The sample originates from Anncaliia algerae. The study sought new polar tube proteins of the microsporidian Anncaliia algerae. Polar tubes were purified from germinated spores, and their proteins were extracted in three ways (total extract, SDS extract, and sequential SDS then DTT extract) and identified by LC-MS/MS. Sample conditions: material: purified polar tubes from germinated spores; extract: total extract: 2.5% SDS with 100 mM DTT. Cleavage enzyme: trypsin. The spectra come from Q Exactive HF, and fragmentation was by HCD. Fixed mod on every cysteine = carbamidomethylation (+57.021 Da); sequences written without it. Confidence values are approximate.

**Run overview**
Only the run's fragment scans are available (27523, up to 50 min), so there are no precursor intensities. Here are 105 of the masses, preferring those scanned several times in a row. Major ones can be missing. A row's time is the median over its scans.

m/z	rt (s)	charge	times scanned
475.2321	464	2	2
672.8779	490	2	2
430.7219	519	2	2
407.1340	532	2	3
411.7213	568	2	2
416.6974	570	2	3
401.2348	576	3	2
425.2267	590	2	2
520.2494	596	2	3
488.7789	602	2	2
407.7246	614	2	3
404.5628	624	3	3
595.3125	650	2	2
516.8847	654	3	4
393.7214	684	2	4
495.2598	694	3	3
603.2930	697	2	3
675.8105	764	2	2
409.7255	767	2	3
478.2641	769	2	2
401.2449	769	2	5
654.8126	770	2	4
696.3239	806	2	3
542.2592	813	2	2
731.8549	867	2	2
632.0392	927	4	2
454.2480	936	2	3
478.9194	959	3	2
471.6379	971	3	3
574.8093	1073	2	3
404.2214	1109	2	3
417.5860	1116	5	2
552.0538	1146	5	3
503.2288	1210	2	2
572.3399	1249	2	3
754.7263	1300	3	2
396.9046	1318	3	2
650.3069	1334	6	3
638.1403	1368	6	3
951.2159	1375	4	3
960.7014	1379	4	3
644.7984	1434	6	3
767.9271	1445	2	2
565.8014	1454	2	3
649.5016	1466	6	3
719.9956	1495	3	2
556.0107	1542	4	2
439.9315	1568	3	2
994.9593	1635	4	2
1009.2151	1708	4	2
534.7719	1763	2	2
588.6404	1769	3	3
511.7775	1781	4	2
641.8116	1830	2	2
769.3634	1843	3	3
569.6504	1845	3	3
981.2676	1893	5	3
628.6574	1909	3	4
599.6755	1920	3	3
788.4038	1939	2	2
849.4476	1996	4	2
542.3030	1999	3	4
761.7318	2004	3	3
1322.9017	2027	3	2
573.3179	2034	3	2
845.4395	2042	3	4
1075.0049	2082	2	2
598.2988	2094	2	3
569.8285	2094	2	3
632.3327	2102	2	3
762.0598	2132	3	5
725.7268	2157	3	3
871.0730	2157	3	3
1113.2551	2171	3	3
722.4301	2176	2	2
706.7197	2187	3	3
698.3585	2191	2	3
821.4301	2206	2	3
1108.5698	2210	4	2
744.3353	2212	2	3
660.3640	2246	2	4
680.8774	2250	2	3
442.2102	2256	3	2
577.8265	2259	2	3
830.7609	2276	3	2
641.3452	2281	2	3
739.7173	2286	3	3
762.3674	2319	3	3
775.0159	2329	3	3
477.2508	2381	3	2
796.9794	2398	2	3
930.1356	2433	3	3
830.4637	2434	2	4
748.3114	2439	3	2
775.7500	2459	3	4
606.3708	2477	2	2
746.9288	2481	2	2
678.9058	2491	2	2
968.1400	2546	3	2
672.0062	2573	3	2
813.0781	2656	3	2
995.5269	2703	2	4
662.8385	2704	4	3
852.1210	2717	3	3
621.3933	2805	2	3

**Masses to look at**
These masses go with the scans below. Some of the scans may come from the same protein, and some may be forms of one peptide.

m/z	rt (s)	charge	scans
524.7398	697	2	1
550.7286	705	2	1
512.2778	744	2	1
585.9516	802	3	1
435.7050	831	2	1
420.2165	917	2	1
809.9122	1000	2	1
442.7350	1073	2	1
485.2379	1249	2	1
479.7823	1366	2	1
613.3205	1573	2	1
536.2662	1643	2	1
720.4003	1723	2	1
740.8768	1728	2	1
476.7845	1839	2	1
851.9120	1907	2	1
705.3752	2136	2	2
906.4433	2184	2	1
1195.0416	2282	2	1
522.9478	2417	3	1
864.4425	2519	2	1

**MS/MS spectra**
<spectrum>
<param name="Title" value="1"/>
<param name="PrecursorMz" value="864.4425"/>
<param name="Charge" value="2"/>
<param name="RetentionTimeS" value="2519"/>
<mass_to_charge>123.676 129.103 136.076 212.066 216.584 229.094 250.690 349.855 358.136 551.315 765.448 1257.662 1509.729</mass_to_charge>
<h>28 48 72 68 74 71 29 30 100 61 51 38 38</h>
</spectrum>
Peak identities: y5 = 551.315, y7 = 765.448, y11 = 1257.662, b2 = 229.094, b3 = 358.136, y1-H2O = 129.103, b2-NH3 = 212.066, immonium Y = 136.076
Ranking: {"NNEIESLYTIGSLFK": "high, 90%"}

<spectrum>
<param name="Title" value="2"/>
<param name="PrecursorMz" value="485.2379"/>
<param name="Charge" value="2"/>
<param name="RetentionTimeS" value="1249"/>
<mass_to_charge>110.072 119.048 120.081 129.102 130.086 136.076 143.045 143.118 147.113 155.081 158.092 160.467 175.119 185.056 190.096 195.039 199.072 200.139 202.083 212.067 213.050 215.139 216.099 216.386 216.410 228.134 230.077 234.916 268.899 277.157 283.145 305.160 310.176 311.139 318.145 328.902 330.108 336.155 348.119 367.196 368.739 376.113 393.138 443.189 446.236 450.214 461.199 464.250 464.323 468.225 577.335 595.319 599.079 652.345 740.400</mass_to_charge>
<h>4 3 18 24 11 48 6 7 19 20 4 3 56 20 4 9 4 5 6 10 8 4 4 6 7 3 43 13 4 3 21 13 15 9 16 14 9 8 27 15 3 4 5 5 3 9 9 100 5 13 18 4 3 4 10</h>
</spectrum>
Peak identities: y1 = 147.113, y2 = 310.176, y3 = 367.196, y4 = 464.250, y5 = 577.335, y6 = 740.400, b2 = 230.077, b3 = 393.138, y1-H2O = 129.102, y1-NH3 = 130.086, b2-H2O = 212.067, b2-NH3 = 213.050, b3-NH3 = 376.113, a2 = 202.083, internal PG = 155.081, internal YL = 277.157, internal PGY = 318.145, immonium Y = 136.076
Ranking: {"DNYLPGYK": "very high, 99%"}

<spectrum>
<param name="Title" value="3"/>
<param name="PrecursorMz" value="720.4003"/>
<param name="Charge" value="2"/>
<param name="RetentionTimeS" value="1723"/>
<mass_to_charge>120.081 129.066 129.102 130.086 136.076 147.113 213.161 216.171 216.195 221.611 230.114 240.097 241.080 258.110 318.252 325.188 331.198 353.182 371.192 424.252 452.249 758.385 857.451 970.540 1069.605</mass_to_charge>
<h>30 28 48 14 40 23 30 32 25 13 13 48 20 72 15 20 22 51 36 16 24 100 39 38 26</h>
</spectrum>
Peak identities: y1 = 147.113, y3 = 331.198, y7 = 758.385, y8 = 857.451, y9 = 970.540, y10 = 1069.605, b2 = 258.110, b3 = 371.192, y1-H2O = 129.102, y1-NH3 = 130.086, b2-H2O = 240.097, b2-NH3 = 241.080, b3-H2O = 353.182, b4-H2O = 452.249, a2 = 230.114, internal IV = 213.161
Ranking: {"EQIVIVPCGISPK": "very high, 99%"}

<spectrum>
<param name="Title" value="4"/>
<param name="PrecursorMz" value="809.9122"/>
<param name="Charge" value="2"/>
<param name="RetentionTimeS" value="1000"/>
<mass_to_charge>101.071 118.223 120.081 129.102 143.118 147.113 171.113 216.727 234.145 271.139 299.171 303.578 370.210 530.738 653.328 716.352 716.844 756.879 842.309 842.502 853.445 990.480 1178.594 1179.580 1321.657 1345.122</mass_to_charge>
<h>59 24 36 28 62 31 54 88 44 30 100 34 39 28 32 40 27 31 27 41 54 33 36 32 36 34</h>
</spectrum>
Peak identities: y1 = 147.113, y2 = 234.145, y6 = 653.328, y8 = 853.445, y11 = 1178.594, b2 = 171.113, b3 = 299.171, b4 = 370.210, y1-H2O = 129.102, y14-NH3^2 = 716.352, a2 = 143.118, internal QAA = 271.139, immonium Q = 101.071, immonium F = 120.081
Ranking: {"GIQAATSHSLGTNFSK": "very high, 99%"}

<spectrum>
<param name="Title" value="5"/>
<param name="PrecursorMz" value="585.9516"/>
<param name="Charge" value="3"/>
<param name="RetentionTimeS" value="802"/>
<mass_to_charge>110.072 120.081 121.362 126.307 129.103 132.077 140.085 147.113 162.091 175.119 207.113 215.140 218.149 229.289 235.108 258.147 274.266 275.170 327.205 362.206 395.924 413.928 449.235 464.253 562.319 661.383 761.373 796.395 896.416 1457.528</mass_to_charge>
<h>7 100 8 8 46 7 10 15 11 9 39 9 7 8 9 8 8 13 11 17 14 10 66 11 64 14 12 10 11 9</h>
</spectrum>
Peak identities: y1 = 147.113, y2 = 218.149, y3 = 275.170, y4 = 362.206, y5 = 449.235, y6 = 562.319, y7 = 661.383, y15^2 = 761.373, b2 = 235.108, y1-H2O = 129.103, y3-NH3 = 258.147, a2 = 207.113, internal NVI = 327.205, immonium F = 120.081
Ranking: {"FSTEKDESGNVISSGAK": "very high, 99%"}

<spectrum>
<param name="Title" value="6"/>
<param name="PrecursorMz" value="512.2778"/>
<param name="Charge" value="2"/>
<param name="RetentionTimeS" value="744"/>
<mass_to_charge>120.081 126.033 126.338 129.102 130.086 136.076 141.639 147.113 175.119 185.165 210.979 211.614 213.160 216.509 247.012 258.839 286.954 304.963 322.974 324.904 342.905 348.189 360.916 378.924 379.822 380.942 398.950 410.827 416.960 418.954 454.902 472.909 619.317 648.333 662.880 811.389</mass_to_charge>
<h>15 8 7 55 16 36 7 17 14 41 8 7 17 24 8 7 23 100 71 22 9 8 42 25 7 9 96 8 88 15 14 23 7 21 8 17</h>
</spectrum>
Peak identities: y1 = 147.113, y3 = 348.189, y7 = 648.333, y8 = 811.389, b2 = 213.160, y1-H2O = 129.102, y1-NH3 = 130.086, a2 = 185.165, immonium Y = 136.076
Ranking: {"VLYGGSVNSK": "moderate, 80%", "none of these": "very low, 20%"}

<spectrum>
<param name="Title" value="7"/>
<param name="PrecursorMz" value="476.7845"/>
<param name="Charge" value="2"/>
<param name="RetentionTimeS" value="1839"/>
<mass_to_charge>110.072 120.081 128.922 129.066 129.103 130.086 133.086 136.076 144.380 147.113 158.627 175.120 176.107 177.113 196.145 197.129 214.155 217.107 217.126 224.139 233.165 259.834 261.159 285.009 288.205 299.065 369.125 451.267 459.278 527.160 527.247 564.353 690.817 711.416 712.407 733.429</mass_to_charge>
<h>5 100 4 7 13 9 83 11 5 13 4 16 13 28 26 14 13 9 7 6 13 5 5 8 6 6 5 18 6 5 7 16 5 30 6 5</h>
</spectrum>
Peak identities: y1 = 175.120, y2 = 288.205, y3 = 451.267, y4 = 564.353, y5 = 711.416, b2-H2O = 224.139, a2 = 214.155, internal IF-CO = 233.165, internal IF = 261.159, immonium F = 120.081, immonium Y = 136.076
Ranking: {"QIFLYLR": "very high, 99%"}

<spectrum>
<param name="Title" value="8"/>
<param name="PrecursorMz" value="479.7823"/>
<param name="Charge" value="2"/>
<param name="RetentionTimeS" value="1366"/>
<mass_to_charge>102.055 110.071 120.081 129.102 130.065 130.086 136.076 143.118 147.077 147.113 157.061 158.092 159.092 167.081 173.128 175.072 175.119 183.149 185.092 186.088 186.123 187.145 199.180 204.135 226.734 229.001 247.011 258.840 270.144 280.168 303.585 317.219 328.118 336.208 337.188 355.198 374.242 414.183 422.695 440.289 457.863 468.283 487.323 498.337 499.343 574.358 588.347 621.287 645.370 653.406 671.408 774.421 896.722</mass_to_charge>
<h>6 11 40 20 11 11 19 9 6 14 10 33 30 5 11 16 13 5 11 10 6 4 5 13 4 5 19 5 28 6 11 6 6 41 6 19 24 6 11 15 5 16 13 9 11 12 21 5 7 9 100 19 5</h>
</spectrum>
Peak identities: y1 = 147.113, y2 = 204.135, y3 = 317.219, y4 = 374.242, y5 = 487.323, y6 = 574.358, y7 = 671.408, y7^2 = 336.208, b2 = 175.072, y1-H2O = 129.102, y1-NH3 = 130.086, y2-H2O = 186.123, y7-H2O = 653.406, b2-H2O = 157.061, b3-H2O = 270.144, a2 = 147.077, internal PSLG = 355.198, internal PSLGI = 468.283
Ranking: {"SSIPSLGIGK": "very high, 99%"}

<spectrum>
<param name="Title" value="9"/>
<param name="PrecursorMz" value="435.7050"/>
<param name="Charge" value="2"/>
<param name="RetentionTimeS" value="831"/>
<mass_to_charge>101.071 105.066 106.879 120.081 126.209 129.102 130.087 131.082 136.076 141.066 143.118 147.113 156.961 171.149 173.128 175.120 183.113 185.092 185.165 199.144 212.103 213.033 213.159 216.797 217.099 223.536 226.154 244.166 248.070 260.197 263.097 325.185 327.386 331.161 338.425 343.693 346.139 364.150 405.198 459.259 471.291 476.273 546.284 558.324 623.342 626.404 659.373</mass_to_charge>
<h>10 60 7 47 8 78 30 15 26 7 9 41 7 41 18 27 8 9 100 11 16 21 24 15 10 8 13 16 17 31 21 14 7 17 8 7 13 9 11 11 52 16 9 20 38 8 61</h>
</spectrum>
Peak identities: y1 = 147.113, y2 = 260.197, y4 = 476.273, y5 = 623.342, b2 = 248.070, y1-H2O = 129.102, y1-NH3 = 130.087, internal FSE-H2O = 346.139, internal FSE = 364.150, immonium F = 120.081
Ranking: {"SCFSEIK": "low, 55%", "none of these": "low, 45%"}

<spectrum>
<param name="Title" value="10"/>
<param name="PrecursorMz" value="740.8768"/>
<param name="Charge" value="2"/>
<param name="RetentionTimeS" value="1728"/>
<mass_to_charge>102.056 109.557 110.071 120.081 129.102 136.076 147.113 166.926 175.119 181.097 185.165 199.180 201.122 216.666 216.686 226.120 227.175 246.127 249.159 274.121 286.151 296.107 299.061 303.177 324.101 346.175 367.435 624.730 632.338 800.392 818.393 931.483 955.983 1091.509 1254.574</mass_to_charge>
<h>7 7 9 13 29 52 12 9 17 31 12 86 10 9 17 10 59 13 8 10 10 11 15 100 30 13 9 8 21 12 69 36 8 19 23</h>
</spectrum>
Peak identities: y1 = 175.119, y2 = 303.177, y5 = 632.338, y7 = 818.393, y8 = 931.483, y9 = 1091.509, y10 = 1254.574, b2 = 227.175, y2-NH3 = 286.151, y7-H2O = 800.392, a2 = 199.180, internal CI-CO = 246.127, internal CI = 274.121, internal YC-CO = 296.107, internal YC = 324.101, immonium E = 102.056, immonium Y = 136.076
Ranking: {"IIYCIGETLDQR": "very high, 99%"}

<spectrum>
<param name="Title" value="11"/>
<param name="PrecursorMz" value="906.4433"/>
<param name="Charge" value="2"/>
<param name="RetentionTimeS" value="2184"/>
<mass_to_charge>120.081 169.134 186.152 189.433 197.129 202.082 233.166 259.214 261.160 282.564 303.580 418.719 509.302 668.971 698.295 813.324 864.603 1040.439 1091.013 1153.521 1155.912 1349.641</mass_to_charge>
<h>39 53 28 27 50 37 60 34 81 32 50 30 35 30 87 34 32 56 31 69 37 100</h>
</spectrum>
Peak identities: y5 = 698.295, y6 = 813.324, y8 = 1040.439, y9 = 1153.521, y11 = 1349.641, b2 = 261.160, a2 = 233.166, internal PV-CO = 169.134, internal PV = 197.129, internal NS = 202.082, immonium F = 120.081
Ranking: {"LFNSPVLNLDAYCER at M+1": "high, 90%"}

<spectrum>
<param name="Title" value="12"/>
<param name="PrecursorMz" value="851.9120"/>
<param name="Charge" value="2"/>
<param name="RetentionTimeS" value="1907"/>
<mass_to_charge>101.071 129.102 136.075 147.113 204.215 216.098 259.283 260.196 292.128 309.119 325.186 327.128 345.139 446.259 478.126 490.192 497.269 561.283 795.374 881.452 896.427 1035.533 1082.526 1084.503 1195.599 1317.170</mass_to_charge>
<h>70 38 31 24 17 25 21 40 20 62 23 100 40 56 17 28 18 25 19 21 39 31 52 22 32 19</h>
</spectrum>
Peak identities: y1 = 147.113, y2 = 260.196, y4 = 446.259, y5 = 561.283, y7 = 795.374, y8 = 896.427, y10 = 1082.526, y11 = 1195.599, b3 = 345.139, y1-H2O = 129.102, b3-H2O = 327.128, b4-H2O = 490.192, internal SQ = 216.098, internal QY = 292.128, immonium Q = 101.071, immonium Y = 136.075
Ranking: {"ESQYLSVTSFDGEIK": "very high, 99%"}

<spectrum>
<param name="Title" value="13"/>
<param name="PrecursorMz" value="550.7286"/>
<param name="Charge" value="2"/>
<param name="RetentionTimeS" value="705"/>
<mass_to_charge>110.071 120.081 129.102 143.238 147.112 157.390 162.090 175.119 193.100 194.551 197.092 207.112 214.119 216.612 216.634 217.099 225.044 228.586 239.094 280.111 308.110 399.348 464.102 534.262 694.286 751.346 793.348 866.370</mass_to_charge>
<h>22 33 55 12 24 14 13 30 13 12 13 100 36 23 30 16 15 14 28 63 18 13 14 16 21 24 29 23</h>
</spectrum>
Peak identities: y1 = 147.112, y5 = 534.262, y6 = 694.286, y7 = 793.348, b2 = 308.110, y1-H2O = 129.102, a2 = 280.111, immonium F = 120.081
Ranking: {"CFVCDSNAK": "very high, 99%"}

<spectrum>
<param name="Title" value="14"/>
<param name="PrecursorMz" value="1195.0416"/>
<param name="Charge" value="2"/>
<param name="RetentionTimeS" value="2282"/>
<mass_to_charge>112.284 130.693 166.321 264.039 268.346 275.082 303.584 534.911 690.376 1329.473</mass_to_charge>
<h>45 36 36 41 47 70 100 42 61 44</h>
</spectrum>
Peak identities: y7 = 690.376, b2 = 275.082
Ranking: {"NCNEFTEICDGFLVGNASLTK": "low, 60%", "none of these": "low, 40%"}

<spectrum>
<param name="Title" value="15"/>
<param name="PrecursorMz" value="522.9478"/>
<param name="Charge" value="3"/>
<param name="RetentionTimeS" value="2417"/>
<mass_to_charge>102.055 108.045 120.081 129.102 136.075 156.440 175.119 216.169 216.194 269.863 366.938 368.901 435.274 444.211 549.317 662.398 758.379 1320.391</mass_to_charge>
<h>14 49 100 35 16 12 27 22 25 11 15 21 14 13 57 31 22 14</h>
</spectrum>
Peak identities: y1 = 175.119, y3 = 435.274, y4 = 549.317, y5 = 662.398, b7 = 758.379, b8-H2O^2 = 444.211, immonium E = 102.055, immonium F = 120.081
Ranking: {"KGDSLQEFLNFLR": "high, 90%"}

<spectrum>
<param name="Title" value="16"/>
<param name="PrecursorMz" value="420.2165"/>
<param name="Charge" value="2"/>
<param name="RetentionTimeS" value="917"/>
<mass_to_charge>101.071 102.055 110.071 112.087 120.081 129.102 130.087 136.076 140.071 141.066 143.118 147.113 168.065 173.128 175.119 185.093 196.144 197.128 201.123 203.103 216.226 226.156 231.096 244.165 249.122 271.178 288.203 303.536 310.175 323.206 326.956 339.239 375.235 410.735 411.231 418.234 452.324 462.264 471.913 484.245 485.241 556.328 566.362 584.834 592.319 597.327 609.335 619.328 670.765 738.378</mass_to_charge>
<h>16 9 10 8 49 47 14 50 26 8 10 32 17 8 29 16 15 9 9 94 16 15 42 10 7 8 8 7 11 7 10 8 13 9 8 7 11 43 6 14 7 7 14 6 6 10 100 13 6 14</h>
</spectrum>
Peak identities: y1 = 175.119, y2 = 288.203, y3 = 375.235, y4 = 462.264, y5 = 609.335, y6 = 738.378, b2 = 231.096, y2-NH3 = 271.178, a2 = 203.103, internal SL-CO = 173.128, internal SL = 201.123, immonium E = 102.055, immonium R-NH3 = 112.087, immonium F = 120.081
Ranking: {"TEFSSLR": "very high, 99%"}

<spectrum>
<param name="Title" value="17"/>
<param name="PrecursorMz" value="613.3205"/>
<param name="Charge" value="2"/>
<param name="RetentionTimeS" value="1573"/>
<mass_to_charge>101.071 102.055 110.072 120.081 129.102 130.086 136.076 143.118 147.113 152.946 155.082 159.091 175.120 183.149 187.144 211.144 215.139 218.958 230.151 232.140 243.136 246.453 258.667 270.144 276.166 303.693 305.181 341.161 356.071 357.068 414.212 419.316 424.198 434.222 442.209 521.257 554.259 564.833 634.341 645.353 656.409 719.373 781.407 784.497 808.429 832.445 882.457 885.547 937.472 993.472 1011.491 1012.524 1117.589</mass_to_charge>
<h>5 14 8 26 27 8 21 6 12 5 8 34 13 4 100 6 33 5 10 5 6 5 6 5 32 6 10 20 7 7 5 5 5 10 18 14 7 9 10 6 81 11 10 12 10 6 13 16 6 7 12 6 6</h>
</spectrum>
Peak identities: y1 = 147.113, y3 = 305.181, y4 = 434.222, y5 = 521.257, y6 = 634.341, y7 = 781.407, y8 = 882.457, y9 = 1011.491, b2 = 215.139, y1-H2O = 129.102, y1-NH3 = 130.086, a2 = 187.144, immonium E = 102.055, immonium F = 120.081
Ranking: {"TLETFISETGK": "very high, 99%"}

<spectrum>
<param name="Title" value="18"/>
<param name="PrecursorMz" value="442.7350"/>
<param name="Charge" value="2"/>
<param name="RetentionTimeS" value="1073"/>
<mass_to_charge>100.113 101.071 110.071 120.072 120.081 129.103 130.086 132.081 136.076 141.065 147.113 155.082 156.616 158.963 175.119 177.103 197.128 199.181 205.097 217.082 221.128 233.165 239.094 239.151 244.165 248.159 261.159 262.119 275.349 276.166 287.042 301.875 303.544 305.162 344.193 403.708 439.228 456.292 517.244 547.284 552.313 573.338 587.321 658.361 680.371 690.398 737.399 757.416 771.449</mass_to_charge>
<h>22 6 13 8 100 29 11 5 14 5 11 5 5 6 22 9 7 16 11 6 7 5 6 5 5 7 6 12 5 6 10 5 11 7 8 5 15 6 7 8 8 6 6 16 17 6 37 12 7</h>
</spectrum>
Peak identities: y1 = 175.119, y2 = 276.166, y3 = 439.228, y4 = 552.313, y6 = 680.371, y7 = 737.399, b2 = 205.097, b3 = 262.119, a2 = 177.103, immonium F = 120.081, immonium Y = 136.076
Ranking: {"FGGALYTR": "very high, 99%"}

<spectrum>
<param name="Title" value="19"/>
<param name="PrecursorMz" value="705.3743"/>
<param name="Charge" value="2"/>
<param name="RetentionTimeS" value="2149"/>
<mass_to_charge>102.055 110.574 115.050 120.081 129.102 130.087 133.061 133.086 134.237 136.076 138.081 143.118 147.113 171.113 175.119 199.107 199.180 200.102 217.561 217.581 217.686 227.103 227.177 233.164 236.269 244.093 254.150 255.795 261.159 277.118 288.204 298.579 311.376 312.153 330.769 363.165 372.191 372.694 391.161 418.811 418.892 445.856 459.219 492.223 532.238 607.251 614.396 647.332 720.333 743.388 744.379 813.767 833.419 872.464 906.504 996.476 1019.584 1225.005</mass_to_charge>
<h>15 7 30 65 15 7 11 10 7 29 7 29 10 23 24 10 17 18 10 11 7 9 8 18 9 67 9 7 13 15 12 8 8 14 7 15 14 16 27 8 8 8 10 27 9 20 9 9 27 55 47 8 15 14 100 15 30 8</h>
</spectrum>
Peak identities: y1 = 175.119, y2 = 288.204, y5 = 614.396, y7 = 906.504, y8 = 1019.584, b2 = 115.050, b3 = 244.093, b4 = 391.161, a4 = 363.165, immonium E = 102.055, immonium F = 120.081, immonium Y = 136.076
Ranking: {"GGEFIYENVLLR": "very high, 99%"}

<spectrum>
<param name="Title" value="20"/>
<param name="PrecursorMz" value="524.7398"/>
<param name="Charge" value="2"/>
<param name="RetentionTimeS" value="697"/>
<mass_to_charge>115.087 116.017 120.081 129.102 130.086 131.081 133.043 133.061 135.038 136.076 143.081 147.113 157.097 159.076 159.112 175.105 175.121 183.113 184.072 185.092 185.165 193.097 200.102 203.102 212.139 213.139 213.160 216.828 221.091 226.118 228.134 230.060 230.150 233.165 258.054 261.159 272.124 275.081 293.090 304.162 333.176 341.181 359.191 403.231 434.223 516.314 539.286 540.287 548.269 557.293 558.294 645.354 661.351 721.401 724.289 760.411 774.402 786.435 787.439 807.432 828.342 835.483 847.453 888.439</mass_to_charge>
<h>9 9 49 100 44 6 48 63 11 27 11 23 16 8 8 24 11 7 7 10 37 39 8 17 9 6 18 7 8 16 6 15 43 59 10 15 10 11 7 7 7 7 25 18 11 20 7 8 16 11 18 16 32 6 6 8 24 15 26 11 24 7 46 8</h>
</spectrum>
Peak identities: y1 = 175.121, y2 = 304.162, y3 = 403.231, y4 = 516.314, y5 = 645.354, y6 = 774.402, y7 = 888.439, b2 = 275.081, b2-NH3 = 258.054, a1 = 133.043
Ranking: {"CNEELVER": "high, 90%"}

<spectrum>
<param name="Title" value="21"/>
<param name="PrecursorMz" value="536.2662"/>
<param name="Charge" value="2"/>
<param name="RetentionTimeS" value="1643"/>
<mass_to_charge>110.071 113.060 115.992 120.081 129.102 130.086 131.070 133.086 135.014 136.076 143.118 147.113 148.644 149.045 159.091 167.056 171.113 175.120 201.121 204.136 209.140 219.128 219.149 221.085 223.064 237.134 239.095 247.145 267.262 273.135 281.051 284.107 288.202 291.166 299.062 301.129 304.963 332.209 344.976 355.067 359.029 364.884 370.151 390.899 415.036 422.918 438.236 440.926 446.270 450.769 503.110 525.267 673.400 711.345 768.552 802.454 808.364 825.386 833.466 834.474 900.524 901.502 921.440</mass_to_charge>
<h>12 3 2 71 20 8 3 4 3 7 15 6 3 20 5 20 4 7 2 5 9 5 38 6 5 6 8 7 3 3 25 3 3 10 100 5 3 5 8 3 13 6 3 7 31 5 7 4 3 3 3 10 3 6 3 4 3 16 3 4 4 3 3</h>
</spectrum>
Peak identities: y1 = 147.113, y2 = 204.136, y3 = 291.166, y4 = 438.236, y5 = 525.267, y6 = 711.345, y7 = 825.386, b2 = 247.145, y1-H2O = 129.102, y1-NH3 = 130.086, y7-NH3 = 808.364, a2 = 219.149, immonium F = 120.081, immonium W = 159.091
Ranking: {"FVNWSFSGK": "very high, 99%"}

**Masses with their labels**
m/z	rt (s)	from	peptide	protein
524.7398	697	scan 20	CNEELVER	Uncharacterized protein (A0A059EZ44)
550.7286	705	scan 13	CFVCDSNAK	proline--tRNA ligase (A0A059F678)
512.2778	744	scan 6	VLYGGSVNSK (uncertain)	Triosephosphate isomerase (A0A059EX97), if the peptide is right
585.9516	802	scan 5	FSTEKDESGNVISSGAK	proline--tRNA ligase (A0A059F678)
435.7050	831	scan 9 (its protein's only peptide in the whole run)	SCFSEIK (uncertain)	Uncharacterized protein (A0A059F597), if the peptide is right (rests on one peptide)
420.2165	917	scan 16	TEFSSLR	Uncharacterized protein (A0A059F2P5)
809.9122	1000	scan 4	GIQAATSHSLGTNFSK	proline--tRNA ligase (A0A059F678)
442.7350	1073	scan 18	FGGALYTR	proline--tRNA ligase (A0A059F678)
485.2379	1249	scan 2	DNYLPGYK	proline--tRNA ligase (A0A059F678)
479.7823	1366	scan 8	SSIPSLGIGK	proline--tRNA ligase (A0A059F678)
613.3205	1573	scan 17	TLETFISETGK	proline--tRNA ligase (A0A059F678)
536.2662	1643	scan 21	FVNWSFSGK	Uncharacterized protein (A0A059F2P5)
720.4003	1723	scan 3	EQIVIVPCGISPK	proline--tRNA ligase (A0A059F678)
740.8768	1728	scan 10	IIYCIGETLDQR	Triosephosphate isomerase (A0A059EX97)
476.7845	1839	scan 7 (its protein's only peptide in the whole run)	QIFLYLR	Signal peptidase complex subunit 3 (A0A059F5D6) (rests on one peptide)
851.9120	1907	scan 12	ESQYLSVTSFDGEIK	Uncharacterized protein (A0A059F2P5)
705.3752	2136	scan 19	GGEFIYENVLLR	Protein YOP1 (A0A059F469)
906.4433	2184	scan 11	LFNSPVLNLDAYCER at M+1	Uncharacterized protein (A0A059F2P5)
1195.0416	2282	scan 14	NCNEFTEICDGFLVGNASLTK (uncertain)	Triosephosphate isomerase (A0A059EX97), if the peptide is right
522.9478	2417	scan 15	KGDSLQEFLNFLR	Uncharacterized protein (A0A059EZ44)
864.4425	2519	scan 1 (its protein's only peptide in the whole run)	NNEIESLYTIGSLFK	TIP49 P-loop domain-containing protein (A0A059EZE6) (rests on one peptide)

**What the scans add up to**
- Scans 2, 3, 4, 5, 8, 13, 17 and 18: 8 peptides of proline--tRNA ligase (H312_00167, A0A059F678). These scans cover residues 213-247, 300-312, 345-352, 388-397, 458-474 and 487-495 of its 504 residues.
- Scans 11, 12, 16 and 21: 4 peptides of Uncharacterized protein (H312_01270, A0A059F2P5). These scans cover residues 54-60, 264-272 and 387-416 of its 422 residues.
- Scans 15 and 20: 2 peptides of Uncharacterized protein (H312_02411, A0A059EZ44). These scans cover residues 162-169 and 174-186 of its 240 residues.